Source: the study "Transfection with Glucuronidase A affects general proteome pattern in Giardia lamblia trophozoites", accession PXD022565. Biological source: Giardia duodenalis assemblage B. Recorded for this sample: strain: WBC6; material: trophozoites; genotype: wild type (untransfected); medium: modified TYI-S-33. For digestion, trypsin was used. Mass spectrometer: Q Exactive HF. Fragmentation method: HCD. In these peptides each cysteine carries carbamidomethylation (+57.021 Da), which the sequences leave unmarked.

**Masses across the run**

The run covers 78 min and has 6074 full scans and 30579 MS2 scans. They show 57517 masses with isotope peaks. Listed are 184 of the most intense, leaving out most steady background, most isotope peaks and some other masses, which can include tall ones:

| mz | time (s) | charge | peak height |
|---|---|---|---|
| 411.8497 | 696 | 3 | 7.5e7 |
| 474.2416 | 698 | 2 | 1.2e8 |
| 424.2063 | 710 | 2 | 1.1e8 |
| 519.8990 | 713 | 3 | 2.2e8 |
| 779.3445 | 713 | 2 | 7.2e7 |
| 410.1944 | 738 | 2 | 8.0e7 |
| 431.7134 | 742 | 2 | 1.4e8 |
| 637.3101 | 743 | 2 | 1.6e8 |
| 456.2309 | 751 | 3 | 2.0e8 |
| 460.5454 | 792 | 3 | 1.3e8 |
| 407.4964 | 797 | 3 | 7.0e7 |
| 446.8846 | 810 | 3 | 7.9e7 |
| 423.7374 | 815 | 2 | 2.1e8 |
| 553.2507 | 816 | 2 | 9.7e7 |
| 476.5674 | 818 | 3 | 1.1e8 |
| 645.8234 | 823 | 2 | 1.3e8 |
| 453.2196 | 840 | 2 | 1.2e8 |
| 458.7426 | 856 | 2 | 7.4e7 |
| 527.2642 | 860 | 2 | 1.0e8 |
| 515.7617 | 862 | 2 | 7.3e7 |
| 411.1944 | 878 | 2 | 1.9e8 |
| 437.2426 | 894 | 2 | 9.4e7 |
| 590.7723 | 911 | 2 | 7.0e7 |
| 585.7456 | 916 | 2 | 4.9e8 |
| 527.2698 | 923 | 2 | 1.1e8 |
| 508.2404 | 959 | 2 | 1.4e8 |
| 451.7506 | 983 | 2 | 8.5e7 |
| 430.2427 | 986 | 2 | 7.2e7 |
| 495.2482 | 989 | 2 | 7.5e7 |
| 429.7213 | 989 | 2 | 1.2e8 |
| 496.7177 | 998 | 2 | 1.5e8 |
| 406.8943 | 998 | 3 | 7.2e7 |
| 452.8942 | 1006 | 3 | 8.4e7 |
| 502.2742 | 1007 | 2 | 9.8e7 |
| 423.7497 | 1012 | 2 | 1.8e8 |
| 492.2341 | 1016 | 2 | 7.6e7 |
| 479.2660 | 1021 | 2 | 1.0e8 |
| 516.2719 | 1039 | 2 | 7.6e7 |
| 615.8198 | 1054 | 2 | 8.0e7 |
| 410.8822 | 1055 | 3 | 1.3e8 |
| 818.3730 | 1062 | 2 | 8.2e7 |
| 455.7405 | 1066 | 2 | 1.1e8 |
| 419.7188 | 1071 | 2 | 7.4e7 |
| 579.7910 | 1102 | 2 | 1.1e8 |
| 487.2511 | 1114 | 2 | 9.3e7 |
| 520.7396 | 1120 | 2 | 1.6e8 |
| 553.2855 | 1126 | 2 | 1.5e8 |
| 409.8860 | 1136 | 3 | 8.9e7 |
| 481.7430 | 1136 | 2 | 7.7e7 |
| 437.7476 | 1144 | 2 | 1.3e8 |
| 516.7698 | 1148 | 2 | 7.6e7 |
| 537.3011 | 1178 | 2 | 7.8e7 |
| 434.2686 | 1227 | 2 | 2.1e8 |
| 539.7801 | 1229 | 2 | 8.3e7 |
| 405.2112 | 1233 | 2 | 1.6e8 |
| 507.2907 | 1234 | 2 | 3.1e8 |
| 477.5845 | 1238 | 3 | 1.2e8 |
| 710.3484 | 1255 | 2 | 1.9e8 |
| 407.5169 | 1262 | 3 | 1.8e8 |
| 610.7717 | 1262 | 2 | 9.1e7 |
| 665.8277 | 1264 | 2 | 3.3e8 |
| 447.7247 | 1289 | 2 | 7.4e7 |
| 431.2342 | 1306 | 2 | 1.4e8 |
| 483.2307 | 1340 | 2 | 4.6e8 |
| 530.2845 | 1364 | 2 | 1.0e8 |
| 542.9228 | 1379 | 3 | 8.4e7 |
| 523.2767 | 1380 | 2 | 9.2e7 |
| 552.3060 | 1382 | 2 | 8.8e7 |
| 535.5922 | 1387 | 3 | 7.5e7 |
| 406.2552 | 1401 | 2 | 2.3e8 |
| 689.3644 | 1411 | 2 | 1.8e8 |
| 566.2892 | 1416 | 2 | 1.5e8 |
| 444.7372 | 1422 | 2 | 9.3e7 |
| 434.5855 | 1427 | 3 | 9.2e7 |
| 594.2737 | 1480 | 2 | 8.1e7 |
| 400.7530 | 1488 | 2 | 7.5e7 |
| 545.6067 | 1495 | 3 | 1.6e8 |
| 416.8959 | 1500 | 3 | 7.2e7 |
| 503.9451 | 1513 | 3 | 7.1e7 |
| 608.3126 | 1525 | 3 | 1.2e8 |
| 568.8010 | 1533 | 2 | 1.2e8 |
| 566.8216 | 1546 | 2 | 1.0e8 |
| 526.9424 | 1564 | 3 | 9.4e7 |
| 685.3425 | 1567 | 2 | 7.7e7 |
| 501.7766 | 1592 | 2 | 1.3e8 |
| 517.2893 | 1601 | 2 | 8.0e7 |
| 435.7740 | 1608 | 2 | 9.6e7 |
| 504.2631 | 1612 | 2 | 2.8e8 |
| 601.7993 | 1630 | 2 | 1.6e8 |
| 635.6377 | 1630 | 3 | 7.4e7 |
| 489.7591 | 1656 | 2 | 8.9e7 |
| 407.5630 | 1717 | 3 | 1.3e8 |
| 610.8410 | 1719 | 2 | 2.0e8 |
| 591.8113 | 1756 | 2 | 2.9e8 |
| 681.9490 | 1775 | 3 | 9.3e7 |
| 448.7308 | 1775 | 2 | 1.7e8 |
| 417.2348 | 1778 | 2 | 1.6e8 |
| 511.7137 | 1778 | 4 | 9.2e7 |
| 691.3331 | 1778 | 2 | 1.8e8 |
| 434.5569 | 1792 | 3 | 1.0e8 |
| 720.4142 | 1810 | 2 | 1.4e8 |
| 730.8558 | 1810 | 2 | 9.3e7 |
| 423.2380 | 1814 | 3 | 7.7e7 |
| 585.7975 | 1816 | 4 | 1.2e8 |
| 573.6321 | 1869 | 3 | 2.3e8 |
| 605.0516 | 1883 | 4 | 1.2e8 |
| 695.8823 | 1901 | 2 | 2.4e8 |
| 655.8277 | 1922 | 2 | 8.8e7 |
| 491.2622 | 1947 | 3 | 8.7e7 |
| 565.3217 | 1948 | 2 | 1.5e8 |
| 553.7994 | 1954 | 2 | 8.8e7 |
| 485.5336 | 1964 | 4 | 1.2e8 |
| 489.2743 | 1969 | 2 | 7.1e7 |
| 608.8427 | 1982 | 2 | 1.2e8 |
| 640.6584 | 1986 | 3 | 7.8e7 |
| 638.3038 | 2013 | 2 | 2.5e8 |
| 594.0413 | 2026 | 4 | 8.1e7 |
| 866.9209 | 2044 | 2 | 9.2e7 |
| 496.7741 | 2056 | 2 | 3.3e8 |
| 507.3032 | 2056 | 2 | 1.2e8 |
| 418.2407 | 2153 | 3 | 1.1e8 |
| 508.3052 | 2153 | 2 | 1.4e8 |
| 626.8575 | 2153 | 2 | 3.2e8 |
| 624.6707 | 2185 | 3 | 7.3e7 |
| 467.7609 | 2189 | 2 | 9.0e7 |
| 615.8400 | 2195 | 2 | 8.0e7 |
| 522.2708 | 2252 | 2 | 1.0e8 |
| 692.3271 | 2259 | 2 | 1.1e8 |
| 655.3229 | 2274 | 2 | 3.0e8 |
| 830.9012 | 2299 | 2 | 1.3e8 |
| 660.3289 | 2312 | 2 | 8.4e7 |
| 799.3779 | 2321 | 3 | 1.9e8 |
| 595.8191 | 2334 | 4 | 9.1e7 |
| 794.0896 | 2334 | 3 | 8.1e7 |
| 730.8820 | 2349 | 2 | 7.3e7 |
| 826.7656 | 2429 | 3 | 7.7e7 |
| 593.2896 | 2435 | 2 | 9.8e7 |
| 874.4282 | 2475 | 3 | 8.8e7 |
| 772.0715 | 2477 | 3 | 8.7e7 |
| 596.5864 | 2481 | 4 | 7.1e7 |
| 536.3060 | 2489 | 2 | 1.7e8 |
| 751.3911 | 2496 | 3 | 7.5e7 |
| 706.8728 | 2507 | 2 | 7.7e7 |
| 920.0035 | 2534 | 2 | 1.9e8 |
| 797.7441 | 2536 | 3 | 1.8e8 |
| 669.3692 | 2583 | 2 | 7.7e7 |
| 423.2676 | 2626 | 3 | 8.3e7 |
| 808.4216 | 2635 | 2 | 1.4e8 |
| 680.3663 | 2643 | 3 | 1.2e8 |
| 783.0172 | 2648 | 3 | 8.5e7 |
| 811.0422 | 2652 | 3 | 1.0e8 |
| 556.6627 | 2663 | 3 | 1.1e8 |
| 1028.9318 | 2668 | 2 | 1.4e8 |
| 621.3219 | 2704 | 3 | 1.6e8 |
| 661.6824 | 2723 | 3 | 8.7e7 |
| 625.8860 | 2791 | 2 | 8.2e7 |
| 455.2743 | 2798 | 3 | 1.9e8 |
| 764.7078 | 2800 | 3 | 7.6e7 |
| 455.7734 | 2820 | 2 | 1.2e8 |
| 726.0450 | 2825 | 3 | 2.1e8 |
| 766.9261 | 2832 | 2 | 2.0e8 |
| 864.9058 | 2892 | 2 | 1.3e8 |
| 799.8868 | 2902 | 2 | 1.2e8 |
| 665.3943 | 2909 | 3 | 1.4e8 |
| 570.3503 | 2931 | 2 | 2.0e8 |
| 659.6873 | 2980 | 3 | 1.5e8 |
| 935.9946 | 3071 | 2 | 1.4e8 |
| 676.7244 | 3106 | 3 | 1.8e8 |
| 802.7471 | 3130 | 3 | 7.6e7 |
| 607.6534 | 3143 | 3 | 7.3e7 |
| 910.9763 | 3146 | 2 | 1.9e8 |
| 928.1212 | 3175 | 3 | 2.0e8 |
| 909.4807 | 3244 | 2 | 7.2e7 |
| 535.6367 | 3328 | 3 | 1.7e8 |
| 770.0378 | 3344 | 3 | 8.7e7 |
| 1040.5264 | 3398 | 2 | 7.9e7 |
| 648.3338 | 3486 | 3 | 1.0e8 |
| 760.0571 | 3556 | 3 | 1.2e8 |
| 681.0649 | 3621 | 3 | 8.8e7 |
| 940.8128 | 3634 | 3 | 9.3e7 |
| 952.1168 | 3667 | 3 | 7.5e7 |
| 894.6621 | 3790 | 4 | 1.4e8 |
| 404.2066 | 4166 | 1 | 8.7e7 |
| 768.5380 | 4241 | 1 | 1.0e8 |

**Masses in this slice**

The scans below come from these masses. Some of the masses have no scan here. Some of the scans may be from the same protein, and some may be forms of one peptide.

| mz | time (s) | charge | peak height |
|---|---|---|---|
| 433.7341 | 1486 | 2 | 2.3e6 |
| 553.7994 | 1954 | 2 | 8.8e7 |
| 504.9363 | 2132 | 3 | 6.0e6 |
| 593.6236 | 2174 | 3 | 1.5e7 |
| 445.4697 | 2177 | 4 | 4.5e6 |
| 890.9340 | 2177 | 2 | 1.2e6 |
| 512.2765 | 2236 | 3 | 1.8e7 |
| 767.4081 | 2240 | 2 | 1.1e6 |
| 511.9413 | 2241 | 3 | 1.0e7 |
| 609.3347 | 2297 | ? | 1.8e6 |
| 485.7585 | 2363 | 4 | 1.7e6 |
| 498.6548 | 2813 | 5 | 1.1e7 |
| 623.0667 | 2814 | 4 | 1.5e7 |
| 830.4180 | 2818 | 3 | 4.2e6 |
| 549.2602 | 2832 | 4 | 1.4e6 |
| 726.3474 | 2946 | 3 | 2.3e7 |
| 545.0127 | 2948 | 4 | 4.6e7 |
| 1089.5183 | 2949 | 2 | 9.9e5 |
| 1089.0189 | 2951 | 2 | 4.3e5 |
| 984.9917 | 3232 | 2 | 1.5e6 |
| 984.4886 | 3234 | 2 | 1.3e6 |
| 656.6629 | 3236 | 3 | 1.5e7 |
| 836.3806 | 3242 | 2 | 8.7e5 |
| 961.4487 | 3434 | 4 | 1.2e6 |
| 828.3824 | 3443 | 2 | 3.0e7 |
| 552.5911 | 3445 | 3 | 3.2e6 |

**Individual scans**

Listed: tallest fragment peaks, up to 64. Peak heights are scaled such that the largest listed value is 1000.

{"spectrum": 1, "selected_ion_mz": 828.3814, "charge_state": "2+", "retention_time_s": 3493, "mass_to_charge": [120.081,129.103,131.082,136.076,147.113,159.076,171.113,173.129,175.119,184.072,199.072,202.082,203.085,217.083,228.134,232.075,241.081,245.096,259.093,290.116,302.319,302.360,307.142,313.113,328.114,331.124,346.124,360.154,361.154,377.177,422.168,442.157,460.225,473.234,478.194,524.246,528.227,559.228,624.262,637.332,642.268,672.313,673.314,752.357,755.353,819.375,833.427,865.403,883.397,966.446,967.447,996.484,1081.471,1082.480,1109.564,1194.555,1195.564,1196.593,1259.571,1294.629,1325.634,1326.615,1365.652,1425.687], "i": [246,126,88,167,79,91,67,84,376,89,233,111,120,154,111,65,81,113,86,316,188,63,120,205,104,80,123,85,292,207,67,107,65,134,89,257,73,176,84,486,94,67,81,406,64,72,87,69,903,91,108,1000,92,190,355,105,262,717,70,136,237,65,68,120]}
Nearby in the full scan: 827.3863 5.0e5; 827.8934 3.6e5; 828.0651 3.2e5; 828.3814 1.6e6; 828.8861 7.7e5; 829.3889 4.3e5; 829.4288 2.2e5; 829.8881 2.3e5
Peptide call: GGSEESLLMDLFSDR - very strong
From: Putative annexin repeat protein (QR46_3708, A0A132NQN7)
Ions assigned:
immonium F: 120.081
y1: 175.119
b3-H2O: 184.072
int(SE-H2O): 199.072
b3: 202.082
int(SE): 217.083
int(EE-H2O): 241.081
int(EE): 259.093
b4-H2O: 313.113
int(SEE-H2O): 328.114
b4: 331.124
int(SEE): 346.124
y3-NH3: 360.154
y3: 377.177
b5-H2O: 442.157
y4: 524.246
y5: 637.332
b7-H2O: 642.268
y6: 752.357
b8-H2O: 755.353
prec-H2O++: 819.375
y7: 883.397
y8: 996.484
y9: 1109.564
y10: 1196.593
y11: 1325.634

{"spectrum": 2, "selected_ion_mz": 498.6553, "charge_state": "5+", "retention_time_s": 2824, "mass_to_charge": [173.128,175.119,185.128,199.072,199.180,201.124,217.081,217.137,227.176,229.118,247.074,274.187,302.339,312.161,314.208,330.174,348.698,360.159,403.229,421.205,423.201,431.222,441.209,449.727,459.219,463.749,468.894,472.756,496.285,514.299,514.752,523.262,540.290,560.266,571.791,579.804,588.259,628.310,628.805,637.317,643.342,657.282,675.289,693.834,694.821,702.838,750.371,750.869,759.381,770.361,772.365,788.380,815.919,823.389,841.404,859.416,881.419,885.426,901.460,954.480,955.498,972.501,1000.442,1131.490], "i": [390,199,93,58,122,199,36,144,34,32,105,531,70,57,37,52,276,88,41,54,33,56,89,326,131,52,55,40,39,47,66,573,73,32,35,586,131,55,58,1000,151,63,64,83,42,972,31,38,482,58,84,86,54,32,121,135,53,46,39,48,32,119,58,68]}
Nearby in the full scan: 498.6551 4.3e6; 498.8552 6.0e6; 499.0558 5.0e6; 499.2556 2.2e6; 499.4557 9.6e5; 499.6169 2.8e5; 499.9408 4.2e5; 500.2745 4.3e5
Peptide call: ALKGGSEESLLMDLFSDRHEVR - very strong
From: Putative annexin repeat protein (QR46_3708, A0A132NQN7)
Ions assigned:
int(SL-CO): 173.128
y1: 175.119
b2: 185.128
int(SE-H2O): 199.072
int(LL-CO): 199.180
int(SL): 201.124
int(SE): 217.081
int(LL): 227.176
int(DL): 229.118
int(MD): 247.074
y2: 274.187
int(SLL): 314.208
y5++: 348.698
int(LMD): 360.159
y3: 403.229
b9-H2O++: 421.205
y7++: 449.727
y11+++: 468.894
b6-H2O: 496.285
b6: 514.299
y8-NH3++: 514.752
y8++: 523.262
y4: 540.290
y9++: 579.804
y10-H2O++: 628.310
y10-NH3++: 628.805
y10++: 637.317
b7: 643.342
y11-H2O++: 693.834
y11++: 702.838
y12-H2O++: 750.371
y12-NH3++: 750.869
y12++: 759.381
y13++: 815.919
b9-H2O: 841.404
b9: 859.416
y7-NH3: 881.419
b10: 972.501

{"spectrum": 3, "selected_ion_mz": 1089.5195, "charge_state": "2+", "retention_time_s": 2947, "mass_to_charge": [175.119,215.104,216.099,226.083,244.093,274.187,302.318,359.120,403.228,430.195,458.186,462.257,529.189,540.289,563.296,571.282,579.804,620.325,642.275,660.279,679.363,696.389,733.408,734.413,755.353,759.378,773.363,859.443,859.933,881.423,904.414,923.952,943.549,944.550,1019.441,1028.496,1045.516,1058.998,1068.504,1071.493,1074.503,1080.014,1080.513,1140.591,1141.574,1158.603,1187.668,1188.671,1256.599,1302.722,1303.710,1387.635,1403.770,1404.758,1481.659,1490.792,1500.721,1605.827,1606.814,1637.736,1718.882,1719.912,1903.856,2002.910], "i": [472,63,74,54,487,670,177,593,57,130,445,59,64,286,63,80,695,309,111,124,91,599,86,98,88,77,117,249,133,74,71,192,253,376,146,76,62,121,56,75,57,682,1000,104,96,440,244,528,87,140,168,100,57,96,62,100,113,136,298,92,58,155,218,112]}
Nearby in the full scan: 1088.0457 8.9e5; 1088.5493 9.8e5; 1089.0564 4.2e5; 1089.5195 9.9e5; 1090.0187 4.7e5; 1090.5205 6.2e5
Peptide call: GGSEESLLMDLFSDRHEVR as its M+1 isotope - very strong
From: Putative annexin repeat protein (QR46_3708, A0A132NQN7)
Ions assigned:
y1: 175.119
y2: 274.187
y3: 403.228
b6-H2O: 529.189
y4: 540.289
y9-NH3++: 571.282
y9++: 579.804
b7-H2O: 642.275
b7: 660.279
y5-NH3: 679.363
y5: 696.389
b8-H2O: 755.353
y12++: 759.378
b8: 773.363
y14++: 859.443
y7-NH3: 881.423
b9: 904.414
y15++: 923.952
b10: 1019.441
y8-NH3: 1028.496
y8: 1045.516
prec-H2O++: 1080.014
prec-NH3++: 1080.513
y9-H2O: 1140.591
y9-NH3: 1141.574
y9: 1158.603
y10-NH3: 1256.599
y11-NH3: 1387.635
b14: 1481.659
y12-NH3: 1500.721
b15: 1637.736
b17: 1903.856
b18: 2002.910

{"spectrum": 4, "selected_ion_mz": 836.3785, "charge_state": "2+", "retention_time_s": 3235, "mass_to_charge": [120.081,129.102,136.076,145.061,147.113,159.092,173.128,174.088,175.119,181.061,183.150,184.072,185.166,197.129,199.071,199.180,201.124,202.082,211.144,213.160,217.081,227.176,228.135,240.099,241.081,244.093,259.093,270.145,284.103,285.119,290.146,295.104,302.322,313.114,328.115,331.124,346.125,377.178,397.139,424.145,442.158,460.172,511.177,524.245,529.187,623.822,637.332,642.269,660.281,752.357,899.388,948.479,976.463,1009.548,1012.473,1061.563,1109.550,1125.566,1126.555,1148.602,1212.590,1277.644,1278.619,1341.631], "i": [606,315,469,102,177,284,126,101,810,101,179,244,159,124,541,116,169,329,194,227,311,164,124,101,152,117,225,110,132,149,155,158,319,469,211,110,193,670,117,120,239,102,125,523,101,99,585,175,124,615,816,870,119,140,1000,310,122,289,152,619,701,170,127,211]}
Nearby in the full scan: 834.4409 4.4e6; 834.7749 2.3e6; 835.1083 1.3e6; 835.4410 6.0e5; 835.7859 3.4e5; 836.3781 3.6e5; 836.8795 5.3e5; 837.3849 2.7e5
Against scan 1, this peptide measures about 15.99 Da heavier. The peaks in common include that scan's b3, b4, y1, y3, y4, y5 and y6. Moved by the same mass: scan 1's y7 to 899.388, y8 to 1012.473, y9 to 1125.566, y10 to 1212.590, y11 to 1341.631.
Peptide call: GGSEESLLM[Oxidation]DLFSDR - very strong
From: Putative annexin repeat protein (QR46_3708, A0A132NQN7)
Ions assigned:
immonium F: 120.081
int(GS): 145.061
int(SL-CO): 173.128
a3: 174.088
y1: 175.119
b3-H2O: 184.072
int(SE-H2O): 199.071
int(LL-CO): 199.180
int(SL): 201.124
b3: 202.082
int(SE): 217.081
int(LL): 227.176
int(EE-H2O): 241.081
int(EE): 259.093
y2: 290.146
b4-H2O: 313.114
int(SEE-H2O): 328.115
b4: 331.124
int(SEE): 346.125
y3: 377.178
b5-H2O: 442.158
b5: 460.172
y4: 524.245
b6-H2O: 529.187
y5: 637.332
b7-H2O: 642.269
b7: 660.281
y6: 752.357
y7: 899.388
y8-CH4SO: 948.479
y8: 1012.473
y9-CH4SO: 1061.563
y9: 1125.566
y10: 1212.590
y11: 1341.631

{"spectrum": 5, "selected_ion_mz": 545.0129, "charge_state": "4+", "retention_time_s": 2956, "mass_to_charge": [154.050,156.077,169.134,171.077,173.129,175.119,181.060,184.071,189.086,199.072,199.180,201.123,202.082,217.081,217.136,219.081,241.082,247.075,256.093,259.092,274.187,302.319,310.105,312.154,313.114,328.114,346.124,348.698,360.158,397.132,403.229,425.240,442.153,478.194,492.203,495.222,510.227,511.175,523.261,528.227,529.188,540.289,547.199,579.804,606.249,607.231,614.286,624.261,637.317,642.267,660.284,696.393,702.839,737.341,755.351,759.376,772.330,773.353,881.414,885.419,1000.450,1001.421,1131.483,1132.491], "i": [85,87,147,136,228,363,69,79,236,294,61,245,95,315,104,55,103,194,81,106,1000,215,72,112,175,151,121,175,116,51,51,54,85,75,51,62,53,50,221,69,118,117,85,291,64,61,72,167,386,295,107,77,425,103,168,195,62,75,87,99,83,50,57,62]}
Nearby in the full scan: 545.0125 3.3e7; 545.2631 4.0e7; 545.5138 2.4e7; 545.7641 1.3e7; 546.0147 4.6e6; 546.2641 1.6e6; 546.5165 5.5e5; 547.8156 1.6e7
Compared with scan 2, this peptide measures about 312.22 Da lighter. Recurring here: scan 2's y3, y4, y5++, y8++, y9++, y10++, y11++ and y12++. Shifted by that mass: that scan's b6 to 202.082 (b3 here), b9 to 547.199 (b6 here), b10 to 660.284 (b7 here).
Peptide call: GGSEESLLMDLFSDRHEVR - very strong
From: Putative annexin repeat protein (QR46_3708, A0A132NQN7)
Ions assigned:
int(SL-CO): 173.129
y1: 175.119
b3-H2O: 184.071
int(SE-CO): 189.086
int(SE-H2O): 199.072
int(SL): 201.123
b3: 202.082
int(SE): 217.081
int(MD-CO): 219.081
int(EE-H2O): 241.082
int(MD): 247.075
int(EE): 259.092
y2: 274.187
b4-H2O: 313.114
int(SEE-H2O): 328.114
int(SEE): 346.124
y5++: 348.698
int(LMD): 360.158
y3: 403.229
b5-H2O: 442.153
y8++: 523.261
b6-H2O: 529.188
y4: 540.289
b6: 547.199
y9++: 579.804
y10++: 637.317
b7-H2O: 642.267
b7: 660.284
y5: 696.393
y11++: 702.839
b8-H2O: 755.351
y12++: 759.376
y7-NH3: 881.414
b10-H2O: 1001.421

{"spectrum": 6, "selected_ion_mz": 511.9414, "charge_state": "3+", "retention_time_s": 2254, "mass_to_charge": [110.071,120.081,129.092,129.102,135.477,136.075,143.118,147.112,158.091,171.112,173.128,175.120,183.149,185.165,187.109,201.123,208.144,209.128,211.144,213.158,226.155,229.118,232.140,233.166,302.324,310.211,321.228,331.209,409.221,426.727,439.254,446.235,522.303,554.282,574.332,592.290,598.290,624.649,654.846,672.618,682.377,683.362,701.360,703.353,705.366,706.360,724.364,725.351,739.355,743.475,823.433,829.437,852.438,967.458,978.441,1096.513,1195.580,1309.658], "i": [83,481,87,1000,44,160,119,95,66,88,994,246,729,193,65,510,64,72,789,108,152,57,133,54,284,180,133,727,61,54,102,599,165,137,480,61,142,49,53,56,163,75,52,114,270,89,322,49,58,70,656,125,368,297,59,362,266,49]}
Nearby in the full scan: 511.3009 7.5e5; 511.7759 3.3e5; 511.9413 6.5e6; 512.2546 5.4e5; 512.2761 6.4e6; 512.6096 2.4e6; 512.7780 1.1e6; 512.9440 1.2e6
Peptide call: KPLVEDFMKDVGR - very strong
From: Putative annexin repeat protein (QR46_3708, A0A132NQN7)
Ions assigned:
immonium F: 120.081
y1-NH3: 158.091
y1: 175.120
int(LV-CO): 185.165
int(VE-CO): 201.123
b2-H2O: 208.144
b2-NH3: 209.128
b4-NH3++: 211.144
int(LV): 213.158
b2: 226.155
int(VE): 229.118
y2: 232.140
int(PLV): 310.211
b3-H2O: 321.228
y3: 331.209
y7++: 426.727
int(PLVE): 439.254
y4: 446.235
int(PLVED): 554.282
y5: 574.332
y10++: 598.290
y11++: 654.846
b6: 682.377
y12++: 703.353
y6: 705.366
b7: 829.437
y7: 852.438
y8: 967.458
y9: 1096.513
y10: 1195.580

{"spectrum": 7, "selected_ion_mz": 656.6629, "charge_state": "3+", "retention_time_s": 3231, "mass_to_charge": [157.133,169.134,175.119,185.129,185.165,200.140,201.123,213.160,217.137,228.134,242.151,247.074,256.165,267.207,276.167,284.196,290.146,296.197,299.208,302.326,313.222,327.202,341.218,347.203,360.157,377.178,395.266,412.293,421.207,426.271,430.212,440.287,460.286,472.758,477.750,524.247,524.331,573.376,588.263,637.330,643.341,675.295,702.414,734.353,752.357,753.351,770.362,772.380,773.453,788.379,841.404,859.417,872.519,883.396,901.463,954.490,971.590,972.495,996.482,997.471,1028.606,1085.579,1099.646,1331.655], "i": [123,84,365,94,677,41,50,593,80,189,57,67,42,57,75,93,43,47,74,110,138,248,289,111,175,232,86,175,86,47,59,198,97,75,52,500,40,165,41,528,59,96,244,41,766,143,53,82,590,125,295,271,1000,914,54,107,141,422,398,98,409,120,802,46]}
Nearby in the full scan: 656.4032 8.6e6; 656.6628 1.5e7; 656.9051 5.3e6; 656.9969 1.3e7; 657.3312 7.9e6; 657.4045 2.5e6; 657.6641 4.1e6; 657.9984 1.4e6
Relative to scan 1, this peptide measures about 312.22 Da heavier. The peaks in common include scan 1's y1, y3, y4, y5, y6, y7 and y8. Moved by the same mass: scan 1's b4 to 643.341 (b7 here).
Peptide call: ALKGGSEESLLMDLFSDR - very strong
From: Putative annexin repeat protein (QR46_3708, A0A132NQN7)
Ions assigned:
a2: 157.133
y1: 175.119
b2: 185.129
int(SL): 201.123
int(MD): 247.074
y2: 290.146
b3-NH3: 296.197
int(LKG): 299.208
b3: 313.222
int(LMD): 360.157
y3: 377.178
b9-H2O++: 421.207
b9++: 430.212
b10-H2O++: 477.750
y4: 524.247
y5: 637.330
b7: 643.341
y6-H2O: 734.353
y6: 752.357
b8: 772.380
b9-H2O: 841.404
b9: 859.417
y7: 883.396
b10-H2O: 954.490
b10: 972.495
y8: 996.482
b11: 1085.579
b13: 1331.655
Likely also present: VLAGVVAELIATR, charge 2, m/z 656.40; its peaks: b2 213.160, y2 276.167, b3 284.196, b4 341.218, y3 347.203, b5 440.287, y4 460.286, y5 573.376, y6 702.414, y7 773.453, y8 872.519, y9 971.590, y10 1028.606, y11 1099.646

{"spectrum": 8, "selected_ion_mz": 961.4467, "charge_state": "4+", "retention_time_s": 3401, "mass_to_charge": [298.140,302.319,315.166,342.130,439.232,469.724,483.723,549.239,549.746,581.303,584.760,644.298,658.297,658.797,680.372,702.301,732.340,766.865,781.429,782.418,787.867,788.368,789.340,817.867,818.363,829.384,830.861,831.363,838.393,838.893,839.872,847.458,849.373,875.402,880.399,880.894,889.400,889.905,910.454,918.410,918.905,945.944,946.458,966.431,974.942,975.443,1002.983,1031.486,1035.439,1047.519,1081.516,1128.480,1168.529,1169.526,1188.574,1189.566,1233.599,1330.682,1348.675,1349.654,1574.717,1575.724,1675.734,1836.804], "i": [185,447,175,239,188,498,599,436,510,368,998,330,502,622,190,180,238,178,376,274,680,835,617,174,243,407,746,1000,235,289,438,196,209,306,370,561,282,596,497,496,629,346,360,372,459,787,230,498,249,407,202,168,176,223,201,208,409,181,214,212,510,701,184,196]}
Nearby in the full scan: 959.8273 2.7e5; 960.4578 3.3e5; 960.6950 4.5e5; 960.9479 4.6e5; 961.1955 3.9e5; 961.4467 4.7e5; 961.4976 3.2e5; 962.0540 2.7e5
Peptide call: DALSGRNDHMAFFDTIILCTPEDW[Oxidation]HETAAAYTR as its M+2 isotope - very weak
From: Putative annexin repeat protein (QR46_3708, A0A132NQN7), if the peptide is right
Ions assigned:
int(TAAA): 315.166
int(PED): 342.130
y3: 439.232
b9++: 483.723
b10++: 549.239
y5: 581.303
b11++: 584.760
b12++: 658.297
b12++ M+1: 658.797
b14++: 789.340
b8: 829.384
b15-H2O++: 830.861
b15-NH3++: 831.363
b15++: 839.872
b9: 966.431
b11: 1168.529
b11 M+1: 1169.526
b21++: 1188.574

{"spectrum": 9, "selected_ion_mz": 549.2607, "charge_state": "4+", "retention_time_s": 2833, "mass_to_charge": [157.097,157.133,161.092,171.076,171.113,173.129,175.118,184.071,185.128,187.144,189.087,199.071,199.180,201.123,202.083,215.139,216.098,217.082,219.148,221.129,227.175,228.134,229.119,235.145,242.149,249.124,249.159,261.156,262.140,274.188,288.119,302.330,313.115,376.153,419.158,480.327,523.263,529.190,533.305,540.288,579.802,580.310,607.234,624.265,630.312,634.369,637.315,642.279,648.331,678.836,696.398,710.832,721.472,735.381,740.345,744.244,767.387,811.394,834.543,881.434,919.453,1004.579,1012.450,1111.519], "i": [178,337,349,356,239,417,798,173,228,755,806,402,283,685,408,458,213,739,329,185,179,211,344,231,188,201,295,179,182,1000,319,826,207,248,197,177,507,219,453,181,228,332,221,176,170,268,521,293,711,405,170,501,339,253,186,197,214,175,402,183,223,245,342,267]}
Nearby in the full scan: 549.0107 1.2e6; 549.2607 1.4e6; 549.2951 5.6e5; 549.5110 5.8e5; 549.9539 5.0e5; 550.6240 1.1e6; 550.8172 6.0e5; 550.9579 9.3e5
Peptide call: GGSEESLLM[Oxidation]DLFSDRHEVR as its M+1 isotope - very strong
From: Putative annexin repeat protein (QR46_3708, A0A132NQN7)
Ions assigned:
y1: 175.118
b3-H2O: 184.071
b3: 202.083
y4-NH3++: 262.140
y2: 274.188
b4-H2O: 313.115
int(LM[Oxidation]D): 376.153
y8++: 523.263
b6-H2O: 529.190
y4: 540.288
y9++: 579.802
y10++: 637.315
b7-H2O: 642.279
y11-CH4SO++: 678.836
y5: 696.398
y11++: 710.832
y12-CH4SO++: 735.381
y12++: 767.387
y7-NH3: 881.434

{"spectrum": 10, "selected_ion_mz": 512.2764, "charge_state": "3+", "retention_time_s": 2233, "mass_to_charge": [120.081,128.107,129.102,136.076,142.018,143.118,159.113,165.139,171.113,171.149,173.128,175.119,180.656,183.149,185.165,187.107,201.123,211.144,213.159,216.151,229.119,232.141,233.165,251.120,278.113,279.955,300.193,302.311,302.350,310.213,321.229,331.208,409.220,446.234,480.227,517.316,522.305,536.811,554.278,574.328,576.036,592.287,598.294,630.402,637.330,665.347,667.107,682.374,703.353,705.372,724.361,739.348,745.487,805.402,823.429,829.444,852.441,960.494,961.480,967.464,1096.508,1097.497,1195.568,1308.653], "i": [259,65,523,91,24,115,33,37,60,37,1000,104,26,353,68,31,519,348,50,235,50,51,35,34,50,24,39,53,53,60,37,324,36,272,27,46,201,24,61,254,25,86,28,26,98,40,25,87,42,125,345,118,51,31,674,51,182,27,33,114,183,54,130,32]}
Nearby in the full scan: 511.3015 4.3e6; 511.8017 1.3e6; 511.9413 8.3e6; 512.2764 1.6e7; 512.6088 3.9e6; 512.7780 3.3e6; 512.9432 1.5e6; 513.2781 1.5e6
Peptide call: KPLVEDFMKDVGR as its M+1 isotope - very strong
From: Putative annexin repeat protein (QR46_3708, A0A132NQN7)
Ions assigned:
immonium F: 120.081
y1: 175.119
b4-NH3++: 211.144
y2: 232.141
int(PLV): 310.213
b3-H2O: 321.229
y3: 331.208
y4: 446.234
int(PLVED): 554.278
y5: 574.328
y10++: 598.294
b6-NH3: 665.347
b6: 682.374
y12++: 703.353
y6: 705.372
b7: 829.444
y7: 852.441
b8: 960.494
y8: 967.464
y9: 1096.508
y10: 1195.568
y11: 1308.653

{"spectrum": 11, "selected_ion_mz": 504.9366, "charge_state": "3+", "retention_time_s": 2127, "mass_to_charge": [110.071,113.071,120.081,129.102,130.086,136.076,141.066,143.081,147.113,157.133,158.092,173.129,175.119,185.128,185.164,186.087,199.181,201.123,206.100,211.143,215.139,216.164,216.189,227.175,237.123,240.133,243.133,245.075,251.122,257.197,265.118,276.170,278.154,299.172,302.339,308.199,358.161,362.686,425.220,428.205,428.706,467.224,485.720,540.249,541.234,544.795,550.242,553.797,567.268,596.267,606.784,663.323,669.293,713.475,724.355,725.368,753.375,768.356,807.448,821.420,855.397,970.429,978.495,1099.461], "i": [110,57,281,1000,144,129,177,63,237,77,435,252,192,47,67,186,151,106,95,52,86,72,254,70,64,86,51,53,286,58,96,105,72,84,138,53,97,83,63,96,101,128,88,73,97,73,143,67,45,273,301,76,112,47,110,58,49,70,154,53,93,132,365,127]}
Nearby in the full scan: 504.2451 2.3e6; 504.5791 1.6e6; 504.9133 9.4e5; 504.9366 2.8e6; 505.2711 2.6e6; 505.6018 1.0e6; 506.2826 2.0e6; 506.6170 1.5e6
Peptide call: MFKKPLVEDFMK - very strong
From: Putative annexin repeat protein (QR46_3708, A0A132NQN7)
Ions assigned:
immonium F: 120.081
y1-H2O: 129.102
y1-NH3: 130.086
y1: 147.113
a2: 251.122
y2: 278.154
y3: 425.220
y4: 540.249
b9++: 544.795
y9++: 553.797
y5: 669.293
y6: 768.356
y8: 978.495
Likely also present: NAILEDMKEYER, charge 3, m/z 504.24; its peaks: y1 175.119, b2 186.087, b3 299.172, y3 467.224, y4 596.267, y6 855.397, y7 970.429

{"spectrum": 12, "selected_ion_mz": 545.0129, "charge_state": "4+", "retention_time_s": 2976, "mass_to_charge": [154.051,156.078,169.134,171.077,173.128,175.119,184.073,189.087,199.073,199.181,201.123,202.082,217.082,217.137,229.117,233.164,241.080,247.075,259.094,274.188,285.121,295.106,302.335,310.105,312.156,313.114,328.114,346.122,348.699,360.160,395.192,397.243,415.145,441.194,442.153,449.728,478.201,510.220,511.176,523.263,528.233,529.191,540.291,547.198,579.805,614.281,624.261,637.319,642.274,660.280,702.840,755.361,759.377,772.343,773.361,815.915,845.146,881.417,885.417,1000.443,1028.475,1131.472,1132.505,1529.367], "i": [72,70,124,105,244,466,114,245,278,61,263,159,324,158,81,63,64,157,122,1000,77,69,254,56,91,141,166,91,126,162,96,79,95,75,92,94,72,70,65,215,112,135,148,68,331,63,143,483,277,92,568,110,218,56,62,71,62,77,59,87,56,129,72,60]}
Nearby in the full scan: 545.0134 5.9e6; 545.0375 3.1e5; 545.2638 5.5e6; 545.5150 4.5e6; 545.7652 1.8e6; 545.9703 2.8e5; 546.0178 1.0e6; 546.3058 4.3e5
Same precursor as scan 5 and at about the same time. Shared peaks include that scan's y2, y4, y5++, y8++, y9++, y10++, y11++ and y12++.
Peptide call: GGSEESLLMDLFSDRHEVR - very strong
From: Putative annexin repeat protein (QR46_3708, A0A132NQN7)
Ions assigned:
int(SL-CO): 173.128
y1: 175.119
b3-H2O: 184.073
int(SE-CO): 189.087
int(SE-H2O): 199.073
int(SL): 201.123
b3: 202.082
int(SE): 217.082
int(DL): 229.117
int(EE-H2O): 241.080
int(MD): 247.075
int(EE): 259.094
y2: 274.188
b4-H2O: 313.114
int(SEE-H2O): 328.114
int(SEE): 346.122
y5++: 348.699
int(LMD): 360.160
b5-H2O: 442.153
y7++: 449.728
y8++: 523.263
b6-H2O: 529.191
y4: 540.291
b6: 547.198
y9++: 579.805
y10++: 637.319
b7-H2O: 642.274
b7: 660.280
y11++: 702.840
b8-H2O: 755.361
y12++: 759.377
b8: 773.361
y13++: 815.915
y7-NH3: 881.417
b11: 1132.505

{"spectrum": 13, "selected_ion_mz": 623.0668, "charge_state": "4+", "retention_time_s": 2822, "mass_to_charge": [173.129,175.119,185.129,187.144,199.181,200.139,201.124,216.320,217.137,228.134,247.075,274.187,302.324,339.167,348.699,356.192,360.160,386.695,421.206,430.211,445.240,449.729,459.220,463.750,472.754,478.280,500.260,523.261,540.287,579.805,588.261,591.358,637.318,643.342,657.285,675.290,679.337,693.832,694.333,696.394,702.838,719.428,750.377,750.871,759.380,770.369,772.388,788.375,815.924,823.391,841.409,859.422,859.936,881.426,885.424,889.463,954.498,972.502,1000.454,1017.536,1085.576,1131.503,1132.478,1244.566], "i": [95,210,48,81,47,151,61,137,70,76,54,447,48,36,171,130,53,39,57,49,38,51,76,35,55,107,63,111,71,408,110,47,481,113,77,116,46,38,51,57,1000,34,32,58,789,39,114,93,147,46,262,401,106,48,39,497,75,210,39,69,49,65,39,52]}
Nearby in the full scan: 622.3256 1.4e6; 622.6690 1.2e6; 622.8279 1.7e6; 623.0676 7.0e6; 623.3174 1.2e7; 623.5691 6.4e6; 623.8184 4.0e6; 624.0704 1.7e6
Same neutral mass as scan 2, at another charge and at about the same time. Shared peaks include that scan's y5++, y7++, y8++, y9++, y10++, y11++, y12++ and y13++.
Peptide call: ALKGGSEESLLMDLFSDRHEVR - very strong
From: Putative annexin repeat protein (QR46_3708, A0A132NQN7)
Ions assigned:
int(SL-CO): 173.129
y1: 175.119
b2: 185.129
int(SL): 201.124
int(MD): 247.075
y2: 274.187
y5++: 348.699
int(LMD): 360.160
b8++: 386.695
b9-H2O++: 421.206
b9++: 430.211
y7++: 449.729
y8++: 523.261
y4: 540.287
y9++: 579.805
y10++: 637.318
b7: 643.342
y11-H2O++: 693.832
y11-H2O++ M+1: 694.333
y5: 696.394
y11++: 702.838
y12-H2O++: 750.377
y12-NH3++: 750.871
y12++: 759.380
b8: 772.388
y13++: 815.924
b9-H2O: 841.409
b9: 859.422
y7-NH3: 881.426
b10-H2O: 954.498
b10: 972.502
b11: 1085.576

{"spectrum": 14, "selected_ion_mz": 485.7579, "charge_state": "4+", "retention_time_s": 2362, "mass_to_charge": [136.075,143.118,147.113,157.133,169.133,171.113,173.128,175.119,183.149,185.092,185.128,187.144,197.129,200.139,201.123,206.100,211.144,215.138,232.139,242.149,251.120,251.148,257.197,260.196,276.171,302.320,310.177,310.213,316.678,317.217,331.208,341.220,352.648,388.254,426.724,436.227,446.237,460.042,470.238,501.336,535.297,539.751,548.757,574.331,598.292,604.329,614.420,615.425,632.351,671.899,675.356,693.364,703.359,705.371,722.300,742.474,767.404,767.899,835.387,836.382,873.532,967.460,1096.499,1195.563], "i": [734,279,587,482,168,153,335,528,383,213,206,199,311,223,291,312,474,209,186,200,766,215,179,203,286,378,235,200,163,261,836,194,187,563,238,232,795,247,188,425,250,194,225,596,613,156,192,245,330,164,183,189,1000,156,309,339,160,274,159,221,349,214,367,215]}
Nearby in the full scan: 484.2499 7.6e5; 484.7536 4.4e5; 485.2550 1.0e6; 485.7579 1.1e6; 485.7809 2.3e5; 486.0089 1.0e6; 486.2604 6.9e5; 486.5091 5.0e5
Compared with scan 6, the neutral mass is about 406.20 Da heavier. The peaks in common include scan 6's y5, y6, y7++, y8, y9, y10, y10++ and y12++. Shifted by that mass: scan 6's b2 to 632.351 (b5 here).
Peptide call: MFKKPLVEDFMKDVGR - very strong
From: Putative annexin repeat protein (QR46_3708, A0A132NQN7)
Ions assigned:
y1: 175.119
y2: 232.139
a2: 251.120
int(PLV): 310.213
b5++: 316.678
y3: 331.208
y7++: 426.724
y4: 446.237
b4: 535.297
y9-H2O++: 539.751
y9++: 548.757
y5: 574.331
y10++: 598.292
b5: 632.351
y12++: 703.359
y6: 705.371
y13++: 767.404
y13++ M+1: 767.899
y8: 967.460
y9: 1096.499
y10: 1195.563
Likely also present: HHMASTGLTEEGALLAGIK, charge 4, m/z 484.75; its peaks: y1 147.113, y2 260.196, y3 317.217, y4 388.254, y5 501.336, y6 614.420, b7 722.300, y8 742.474, b8 835.387

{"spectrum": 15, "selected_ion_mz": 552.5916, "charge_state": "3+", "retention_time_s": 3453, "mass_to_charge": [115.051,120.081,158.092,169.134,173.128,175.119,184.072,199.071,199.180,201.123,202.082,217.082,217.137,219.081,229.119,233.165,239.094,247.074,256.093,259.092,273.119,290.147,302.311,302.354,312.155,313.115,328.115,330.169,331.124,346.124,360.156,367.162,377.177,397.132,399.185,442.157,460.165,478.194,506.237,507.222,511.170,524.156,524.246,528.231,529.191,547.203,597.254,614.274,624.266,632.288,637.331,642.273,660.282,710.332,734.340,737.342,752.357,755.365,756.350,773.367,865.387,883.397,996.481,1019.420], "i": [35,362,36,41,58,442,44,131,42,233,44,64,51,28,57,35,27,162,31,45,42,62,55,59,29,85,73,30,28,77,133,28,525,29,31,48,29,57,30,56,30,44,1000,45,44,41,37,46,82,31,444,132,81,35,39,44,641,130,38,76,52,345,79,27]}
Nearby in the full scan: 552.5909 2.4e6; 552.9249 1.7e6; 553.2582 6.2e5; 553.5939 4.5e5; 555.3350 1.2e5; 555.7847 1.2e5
Same neutral mass as scan 1, at another charge. Recurring here: that scan's b4, y1, y3, y4, y5, y6, y7 and y8.
Peptide call: GGSEESLLMDLFSDR - very strong
From: Putative annexin repeat protein (QR46_3708, A0A132NQN7)
Ions assigned:
b2: 115.051
immonium F: 120.081
y1-NH3: 158.092
int(SL-CO): 173.128
y1: 175.119
b3-H2O: 184.072
int(SE-H2O): 199.071
int(SL): 201.123
b3: 202.082
int(SE): 217.082
int(MD-CO): 219.081
int(DL): 229.119
int(MD): 247.074
int(EE): 259.092
y2-NH3: 273.119
y2: 290.147
int(ESL-H2O): 312.155
b4-H2O: 313.115
int(SEE-H2O): 328.115
int(ESL): 330.169
b4: 331.124
int(SEE): 346.124
int(LMD): 360.156
y3: 377.177
b5-H2O: 442.157
b5: 460.165
y4-H2O: 506.237
y4-NH3: 507.222
y4: 524.246
b6-H2O: 529.191
b6: 547.203
a7: 632.288
y5: 637.331
b7-H2O: 642.273
b7: 660.282
y6-H2O: 734.340
y6: 752.357
b8: 773.367
y7-H2O: 865.387
y7: 883.397
y8: 996.481

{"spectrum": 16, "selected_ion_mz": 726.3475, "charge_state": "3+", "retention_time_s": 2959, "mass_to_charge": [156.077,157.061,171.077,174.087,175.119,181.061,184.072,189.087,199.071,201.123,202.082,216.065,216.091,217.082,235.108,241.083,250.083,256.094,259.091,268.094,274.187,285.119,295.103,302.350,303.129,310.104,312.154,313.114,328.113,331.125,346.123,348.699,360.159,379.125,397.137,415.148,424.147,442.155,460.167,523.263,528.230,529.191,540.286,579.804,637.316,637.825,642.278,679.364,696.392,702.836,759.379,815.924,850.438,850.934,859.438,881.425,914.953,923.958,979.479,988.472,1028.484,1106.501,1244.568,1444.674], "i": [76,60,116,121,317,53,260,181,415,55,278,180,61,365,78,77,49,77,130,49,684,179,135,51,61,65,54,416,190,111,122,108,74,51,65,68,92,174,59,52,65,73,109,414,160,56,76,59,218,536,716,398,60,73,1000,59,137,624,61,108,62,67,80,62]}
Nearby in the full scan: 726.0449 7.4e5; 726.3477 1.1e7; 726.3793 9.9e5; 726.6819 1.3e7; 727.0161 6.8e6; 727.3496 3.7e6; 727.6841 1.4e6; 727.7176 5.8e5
Same neutral mass as scan 5, in a different charge state and at about the same time. Recurring here: that scan's y4, y5, y5++, y8++, y9++, y10++, y11++ and y12++.
Peptide call: GGSEESLLMDLFSDRHEVR - very strong
From: Putative annexin repeat protein (QR46_3708, A0A132NQN7)
Ions assigned:
a3: 174.087
y1: 175.119
b3-H2O: 184.072
int(SE-CO): 189.087
int(SE-H2O): 199.071
int(SL): 201.123
b3: 202.082
int(SE): 217.082
int(FS): 235.108
int(EE-H2O): 241.083
int(EE): 259.091
y2: 274.187
a4: 303.129
b4-H2O: 313.114
int(SEE-H2O): 328.113
b4: 331.125
int(SEE): 346.123
y5++: 348.699
int(LMD): 360.159
b5-H2O: 442.155
b5: 460.167
y8++: 523.263
b6-H2O: 529.191
y4: 540.286
y9++: 579.804
y10++: 637.316
b7-H2O: 642.278
y5-NH3: 679.364
y5: 696.392
y11++: 702.836
y12++: 759.379
y13++: 815.924
y14-H2O++: 850.438
y14-H2O++ M+1: 850.934
y14++: 859.438
y7-NH3: 881.425
y15-H2O++: 914.953
y15++: 923.958
y16-H2O++: 979.479
y16++: 988.472
y8-NH3: 1028.484

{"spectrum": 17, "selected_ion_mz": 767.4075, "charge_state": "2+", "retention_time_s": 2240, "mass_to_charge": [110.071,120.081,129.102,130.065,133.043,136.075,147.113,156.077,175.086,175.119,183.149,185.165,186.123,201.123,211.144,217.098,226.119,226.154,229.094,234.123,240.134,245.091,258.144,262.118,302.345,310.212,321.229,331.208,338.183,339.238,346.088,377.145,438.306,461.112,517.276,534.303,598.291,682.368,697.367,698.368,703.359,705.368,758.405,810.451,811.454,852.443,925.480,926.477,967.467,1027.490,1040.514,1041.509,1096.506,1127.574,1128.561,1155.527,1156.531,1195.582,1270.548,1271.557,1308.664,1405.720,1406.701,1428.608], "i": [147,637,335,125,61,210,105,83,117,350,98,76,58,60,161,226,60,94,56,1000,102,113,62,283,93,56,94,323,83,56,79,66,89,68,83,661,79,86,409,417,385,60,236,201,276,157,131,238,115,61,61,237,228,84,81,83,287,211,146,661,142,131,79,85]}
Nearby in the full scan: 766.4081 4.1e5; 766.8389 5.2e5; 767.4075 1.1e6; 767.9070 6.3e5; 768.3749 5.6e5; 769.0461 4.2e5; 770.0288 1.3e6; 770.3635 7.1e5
The same neutral mass as scan 6, at another charge and at about the same time. The peaks in common include scan 6's y3, y6, y7, y8, y9, y10, y10++ and y12++.
Peptide call: KPLVEDFMKDVGR - very strong
From: Putative annexin repeat protein (QR46_3708, A0A132NQN7)
Ions assigned:
immonium F: 120.081
y1: 175.119
b2: 226.154
int(PLV): 310.212
b3-H2O: 321.229
y3: 331.208
b3: 339.238
b4: 438.306
y10++: 598.291
b6: 682.368
y12++: 703.359
y6: 705.368
prec-H2O++: 758.405
y7: 852.443
y8: 967.467
y9: 1096.506
y10: 1195.582
y11: 1308.664
y12: 1405.720
Likely also present: NFDDDDIYPVYR, charge 2, m/z 766.34; its peaks: b2 262.118, y2 338.183, b3 377.145, y4 534.303, y5 697.367, y6 810.451, y7 925.480, y9 1155.527, y10 1270.548

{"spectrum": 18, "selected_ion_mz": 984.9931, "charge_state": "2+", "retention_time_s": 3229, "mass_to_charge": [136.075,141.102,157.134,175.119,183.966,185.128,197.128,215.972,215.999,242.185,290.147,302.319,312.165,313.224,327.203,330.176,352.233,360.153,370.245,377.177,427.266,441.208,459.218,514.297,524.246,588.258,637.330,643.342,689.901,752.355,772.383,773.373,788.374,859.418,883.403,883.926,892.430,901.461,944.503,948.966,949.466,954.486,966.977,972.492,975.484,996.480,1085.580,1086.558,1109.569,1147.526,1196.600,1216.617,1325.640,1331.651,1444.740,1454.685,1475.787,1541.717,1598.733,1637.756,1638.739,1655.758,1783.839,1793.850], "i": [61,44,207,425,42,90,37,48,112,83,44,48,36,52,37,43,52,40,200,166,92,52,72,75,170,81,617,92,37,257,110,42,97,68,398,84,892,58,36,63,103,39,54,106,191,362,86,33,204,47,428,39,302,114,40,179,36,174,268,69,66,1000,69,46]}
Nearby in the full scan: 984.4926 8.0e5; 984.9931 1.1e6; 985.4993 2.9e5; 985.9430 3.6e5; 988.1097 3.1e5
Peptide call: ALKGGSEESLLMDLFSDR as its M+1 isotope - very strong
From: Putative annexin repeat protein (QR46_3708, A0A132NQN7)
Ions assigned:
a2: 157.134
y1: 175.119
b2: 185.128
int(LK): 242.185
y2: 290.147
b3: 313.224
int(KGGS): 330.176
b4-H2O: 352.233
y3-NH3: 360.153
b4: 370.245
y3: 377.177
b5: 427.266
b6: 514.297
y4: 524.246
y5: 637.330
b7: 643.342
y6: 752.355
b8: 772.383
b9: 859.418
y7: 883.403
y16-NH3++: 883.926
y16++: 892.430
a10: 944.503
y17++: 948.966
y17++ M+1: 949.466
b10-H2O: 954.486
b10: 972.492
prec-H2O++: 975.484
y8: 996.480
b11: 1085.580
y9: 1109.569
y10: 1196.600
b12: 1216.617
y11: 1325.640
b13: 1331.651
b14: 1444.740
y12: 1454.685
y13: 1541.717
y14: 1598.733
y15-H2O: 1637.756
y15-NH3: 1638.739
y15: 1655.758
y16: 1783.839
b17: 1793.850

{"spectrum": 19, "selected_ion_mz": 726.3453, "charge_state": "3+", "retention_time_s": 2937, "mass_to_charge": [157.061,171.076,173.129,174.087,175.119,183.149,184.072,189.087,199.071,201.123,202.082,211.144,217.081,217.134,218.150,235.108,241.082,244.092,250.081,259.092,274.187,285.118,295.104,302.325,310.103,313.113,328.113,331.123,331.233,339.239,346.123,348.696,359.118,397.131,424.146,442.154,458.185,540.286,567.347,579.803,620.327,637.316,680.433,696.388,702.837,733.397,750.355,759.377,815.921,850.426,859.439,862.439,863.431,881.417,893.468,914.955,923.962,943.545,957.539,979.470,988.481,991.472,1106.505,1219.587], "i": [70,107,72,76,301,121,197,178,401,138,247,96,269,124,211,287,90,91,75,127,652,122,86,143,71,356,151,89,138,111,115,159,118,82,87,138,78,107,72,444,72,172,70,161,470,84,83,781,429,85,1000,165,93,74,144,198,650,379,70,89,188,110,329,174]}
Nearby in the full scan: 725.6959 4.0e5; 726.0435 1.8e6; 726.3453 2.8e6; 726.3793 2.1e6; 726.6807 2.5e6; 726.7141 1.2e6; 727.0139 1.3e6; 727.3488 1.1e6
Same precursor as scan 16 and at about the same time. Shared peaks include that scan's y9++, y10++, y11++, y12++, y13++, y14++, y15++ and y16++.
Peptide call: GGSEESLLMDLFSDRHEVR - very strong
From: Putative annexin repeat protein (QR46_3708, A0A132NQN7)
Ions assigned:
int(SL-CO): 173.129
a3: 174.087
y1: 175.119
b3-H2O: 184.072
int(SE-CO): 189.087
int(SE-H2O): 199.071
int(SL): 201.123
b3: 202.082
int(SE): 217.081
int(FS): 235.108
int(EE-H2O): 241.082
int(EE): 259.092
y2: 274.187
b4-H2O: 313.113
int(SEE-H2O): 328.113
b4: 331.123
int(SEE): 346.123
y5++: 348.696
b5-H2O: 442.154
y4: 540.286
y9++: 579.803
y10++: 637.316
y5: 696.388
y11++: 702.837
y12++: 759.377
y13++: 815.921
y14-H2O++: 850.426
y14++: 859.439
y7-NH3: 881.417
y15-H2O++: 914.955
y15++: 923.962
y16-H2O++: 979.470
y16++: 988.481
Likely also present: DFKPIKEVIDECEEIIAK, charge 3, m/z 726.05; its peaks: y2 218.150, y3 331.233, b8 957.539, y8 991.472, y9 1106.505, y10 1219.587

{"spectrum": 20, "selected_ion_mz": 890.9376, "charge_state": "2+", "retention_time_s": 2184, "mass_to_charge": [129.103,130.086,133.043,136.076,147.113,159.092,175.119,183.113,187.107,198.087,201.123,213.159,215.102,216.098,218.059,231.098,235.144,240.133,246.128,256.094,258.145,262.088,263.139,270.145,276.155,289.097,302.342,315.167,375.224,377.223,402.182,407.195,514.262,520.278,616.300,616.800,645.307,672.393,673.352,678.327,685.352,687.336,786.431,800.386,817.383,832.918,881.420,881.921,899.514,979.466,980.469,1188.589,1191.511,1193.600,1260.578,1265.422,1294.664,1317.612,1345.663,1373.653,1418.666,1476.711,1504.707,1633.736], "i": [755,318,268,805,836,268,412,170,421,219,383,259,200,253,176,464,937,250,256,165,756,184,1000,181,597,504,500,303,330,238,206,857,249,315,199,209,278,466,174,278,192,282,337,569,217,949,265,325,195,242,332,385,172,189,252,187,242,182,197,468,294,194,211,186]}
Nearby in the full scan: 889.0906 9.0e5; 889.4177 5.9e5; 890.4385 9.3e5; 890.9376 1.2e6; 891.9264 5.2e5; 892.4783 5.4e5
Peptide call: DVGRKEDWCLLMEK as its M+2 isotope - very strong
From: Putative annexin repeat protein (QR46_3708, A0A132NQN7)
Ions assigned:
y1-H2O: 129.103
y1-NH3: 130.086
immonium C(cam): 133.043
y1: 147.113
immonium W: 159.092
a2: 187.107
b2: 215.102
y2-H2O: 258.145
y2: 276.155
y3: 407.195
y4: 520.278
b11-NH3++: 678.327
b6: 685.352
b7: 800.386
prec-NH3++: 881.420
prec-NH3++ M+1: 881.921
y7: 979.466
y7 M+1: 980.469

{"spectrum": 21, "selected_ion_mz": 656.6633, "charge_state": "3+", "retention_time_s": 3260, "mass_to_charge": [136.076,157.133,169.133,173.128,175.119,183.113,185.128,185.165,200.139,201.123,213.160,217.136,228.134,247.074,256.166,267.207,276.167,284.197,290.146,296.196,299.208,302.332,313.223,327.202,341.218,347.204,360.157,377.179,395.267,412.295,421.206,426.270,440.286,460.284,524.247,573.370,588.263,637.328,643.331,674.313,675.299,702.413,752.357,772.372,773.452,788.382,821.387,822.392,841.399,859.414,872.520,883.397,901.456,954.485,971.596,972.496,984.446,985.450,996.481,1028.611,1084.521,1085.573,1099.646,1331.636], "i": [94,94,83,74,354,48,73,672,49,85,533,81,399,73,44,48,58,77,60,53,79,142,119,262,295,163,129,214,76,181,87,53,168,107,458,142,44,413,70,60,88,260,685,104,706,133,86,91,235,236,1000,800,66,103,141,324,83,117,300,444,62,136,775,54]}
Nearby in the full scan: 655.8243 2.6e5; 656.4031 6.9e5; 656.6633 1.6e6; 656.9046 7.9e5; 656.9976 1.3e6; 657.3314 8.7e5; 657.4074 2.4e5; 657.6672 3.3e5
Same precursor as scan 7 and at about the same time. Recurring here: that scan's y1, y2, y3, y4, y5, y6, y7 and y8.
Peptide call: ALKGGSEESLLMDLFSDR - very strong
From: Putative annexin repeat protein (QR46_3708, A0A132NQN7)
Ions assigned:
a2: 157.133
y1: 175.119
b2: 185.128
y2: 290.146
b3-NH3: 296.196
int(LKG): 299.208
b3: 313.223
int(LMD): 360.157
y3: 377.179
b9-H2O++: 421.206
y4: 524.247
y5: 637.328
y6: 752.357
b9-H2O: 841.399
b9: 859.414
y7: 883.397
b10-H2O: 954.485
b10: 972.496
y8: 996.481
b11: 1085.573
b13: 1331.636

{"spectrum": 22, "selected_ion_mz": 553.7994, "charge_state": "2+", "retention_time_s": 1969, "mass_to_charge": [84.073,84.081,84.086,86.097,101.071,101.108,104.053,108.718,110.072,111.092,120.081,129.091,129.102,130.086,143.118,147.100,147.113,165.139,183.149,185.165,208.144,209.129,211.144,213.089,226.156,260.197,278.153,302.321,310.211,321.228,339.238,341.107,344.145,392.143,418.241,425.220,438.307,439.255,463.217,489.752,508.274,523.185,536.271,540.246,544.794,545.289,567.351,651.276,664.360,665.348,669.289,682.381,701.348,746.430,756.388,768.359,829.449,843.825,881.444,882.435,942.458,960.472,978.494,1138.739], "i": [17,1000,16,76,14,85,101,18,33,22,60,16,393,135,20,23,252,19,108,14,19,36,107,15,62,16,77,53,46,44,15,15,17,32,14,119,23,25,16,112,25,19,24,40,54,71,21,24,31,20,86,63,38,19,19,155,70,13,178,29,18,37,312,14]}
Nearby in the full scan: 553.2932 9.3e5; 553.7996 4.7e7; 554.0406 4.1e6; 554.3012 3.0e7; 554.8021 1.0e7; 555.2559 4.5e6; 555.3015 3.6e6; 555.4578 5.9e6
Relative to scan 11, the neutral mass is about 406.20 Da lighter. The peaks in common include that scan's y1, y2, y3, y4, y5, y6 and y8.
Peptide call: KPLVEDFMK - very strong
From: Putative annexin repeat protein (QR46_3708, A0A132NQN7)
Ions assigned:
immonium K-NH3: 84.081
immonium L/I: 86.097
a1: 101.108
immonium M: 104.053
immonium F: 120.081
y1-H2O: 129.102
y1-NH3: 130.086
y1: 147.113
b2-H2O: 208.144
b2-NH3: 209.129
b4-NH3++: 211.144
b2: 226.156
y2: 278.153
int(PLV): 310.211
b3-H2O: 321.228
b3: 339.238
int(VED): 344.145
int(EDF): 392.143
y3: 425.220
b4: 438.307
int(PLVE): 439.255
y8++: 489.752
int(EDFM): 523.185
y4: 540.246
prec-H2O++: 544.794
prec-NH3++: 545.289
b5: 567.351
y5-H2O: 651.276
b6-H2O: 664.360
b6-NH3: 665.348
y5: 669.289
b6: 682.381
int(PLVEDF): 701.348
y6: 768.359
b7: 829.449
y7: 881.444
y8: 978.494

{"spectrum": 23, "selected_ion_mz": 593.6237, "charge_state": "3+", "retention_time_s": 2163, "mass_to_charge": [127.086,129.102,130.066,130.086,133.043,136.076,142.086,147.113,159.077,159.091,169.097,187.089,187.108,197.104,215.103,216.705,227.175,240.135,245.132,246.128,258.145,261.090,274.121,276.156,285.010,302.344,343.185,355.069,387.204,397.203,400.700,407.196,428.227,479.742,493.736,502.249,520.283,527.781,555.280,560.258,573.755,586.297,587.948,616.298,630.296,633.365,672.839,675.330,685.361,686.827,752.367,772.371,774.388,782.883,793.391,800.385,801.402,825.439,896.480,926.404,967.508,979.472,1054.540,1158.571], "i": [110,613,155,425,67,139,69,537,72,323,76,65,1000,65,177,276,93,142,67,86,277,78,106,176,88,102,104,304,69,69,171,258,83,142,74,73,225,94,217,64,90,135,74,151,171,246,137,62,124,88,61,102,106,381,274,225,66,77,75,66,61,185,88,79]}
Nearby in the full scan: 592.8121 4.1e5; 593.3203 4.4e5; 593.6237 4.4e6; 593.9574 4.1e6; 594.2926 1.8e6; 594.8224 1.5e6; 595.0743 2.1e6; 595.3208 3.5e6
Peptide call: DVGRKEDWCLLMEK - very strong
From: Putative annexin repeat protein (QR46_3708, A0A132NQN7)
Ions assigned:
y1-H2O: 129.102
y2-NH3++: 130.066
y1-NH3: 130.086
immonium C(cam): 133.043
y1: 147.113
immonium W: 159.091
a2: 187.108
b2: 215.103
int(LL): 227.175
int(LM): 245.132
int(CL-CO): 246.128
y2-H2O: 258.145
int(ME): 261.090
int(CL): 274.121
y2: 276.156
b6++: 343.185
int(CLL): 387.204
y6++: 397.203
b7++: 400.700
y3: 407.196
b4: 428.227
b8++: 493.736
y4: 520.283
y13+++: 555.280
b9++: 573.755
prec-NH3+++: 587.948
b10++: 630.296
y5: 633.365
b6: 685.361
b11++: 686.827
b12++: 752.367
y12++: 782.883
y6: 793.391
b7: 800.385
y7: 979.472

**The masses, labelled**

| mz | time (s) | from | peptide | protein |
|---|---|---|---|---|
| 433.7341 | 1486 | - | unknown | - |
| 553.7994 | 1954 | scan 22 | KPLVEDFMK | Putative annexin repeat protein (A0A132NQN7) |
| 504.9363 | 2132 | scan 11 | MFKKPLVEDFMK | Putative annexin repeat protein (A0A132NQN7) |
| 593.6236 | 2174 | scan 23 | DVGRKEDWCLLMEK | Putative annexin repeat protein (A0A132NQN7) |
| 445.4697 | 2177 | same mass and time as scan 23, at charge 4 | DVGRKEDWCLLMEK | Putative annexin repeat protein (A0A132NQN7) |
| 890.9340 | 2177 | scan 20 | DVGRKEDWCLLMEK as its M+2 isotope | Putative annexin repeat protein (A0A132NQN7) |
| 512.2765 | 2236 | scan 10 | KPLVEDFMKDVGR as its M+1 isotope | Putative annexin repeat protein (A0A132NQN7) |
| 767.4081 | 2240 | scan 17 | KPLVEDFMKDVGR | Putative annexin repeat protein (A0A132NQN7) |
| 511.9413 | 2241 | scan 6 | KPLVEDFMKDVGR | Putative annexin repeat protein (A0A132NQN7) |
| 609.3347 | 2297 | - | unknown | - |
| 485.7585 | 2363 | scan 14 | MFKKPLVEDFMKDVGR | Putative annexin repeat protein (A0A132NQN7) |
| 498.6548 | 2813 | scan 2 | ALKGGSEESLLMDLFSDRHEVR | Putative annexin repeat protein (A0A132NQN7) |
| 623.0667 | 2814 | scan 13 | ALKGGSEESLLMDLFSDRHEVR | Putative annexin repeat protein (A0A132NQN7) |
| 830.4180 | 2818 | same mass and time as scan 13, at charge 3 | ALKGGSEESLLMDLFSDRHEVR | Putative annexin repeat protein (A0A132NQN7) |
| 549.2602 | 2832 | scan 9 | GGSEESLLM[Oxidation]DLFSDRHEVR as its M+1 isotope | Putative annexin repeat protein (A0A132NQN7) |
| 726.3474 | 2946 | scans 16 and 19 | GGSEESLLMDLFSDRHEVR | Putative annexin repeat protein (A0A132NQN7) |
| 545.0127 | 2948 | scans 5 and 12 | GGSEESLLMDLFSDRHEVR | Putative annexin repeat protein (A0A132NQN7) |
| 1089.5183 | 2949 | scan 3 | GGSEESLLMDLFSDRHEVR as its M+1 isotope | Putative annexin repeat protein (A0A132NQN7) |
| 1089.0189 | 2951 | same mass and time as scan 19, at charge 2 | GGSEESLLMDLFSDRHEVR | Putative annexin repeat protein (A0A132NQN7) |
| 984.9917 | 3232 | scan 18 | ALKGGSEESLLMDLFSDR as its M+1 isotope | Putative annexin repeat protein (A0A132NQN7) |
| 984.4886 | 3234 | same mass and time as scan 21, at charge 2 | ALKGGSEESLLMDLFSDR | Putative annexin repeat protein (A0A132NQN7) |
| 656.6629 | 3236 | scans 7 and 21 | ALKGGSEESLLMDLFSDR | Putative annexin repeat protein (A0A132NQN7) |
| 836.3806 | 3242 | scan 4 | GGSEESLLM[Oxidation]DLFSDR | Putative annexin repeat protein (A0A132NQN7) |
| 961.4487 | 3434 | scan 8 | DALSGRNDHMAFFDTIILCTPEDW[Oxidation]HETAAAYTR as its M+2 isotope (only a guess) | Putative annexin repeat protein (A0A132NQN7), if the peptide is right |
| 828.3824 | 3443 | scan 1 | GGSEESLLMDLFSDR | Putative annexin repeat protein (A0A132NQN7) |
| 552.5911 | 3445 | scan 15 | GGSEESLLMDLFSDR | Putative annexin repeat protein (A0A132NQN7) |

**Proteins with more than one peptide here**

- Scans 1, 2, 3, 4, 5, 6, 7, 9, 10, 11, 12, 13, 14, 15, 16, 17, 18, 19, 20, 21, 22 and 23: 9 peptides of Putative annexin repeat protein (QR46_3708, A0A132NQN7). These scans cover residues 72-93 and 132-157 of its 310 residues. Scan 8 may belong here too.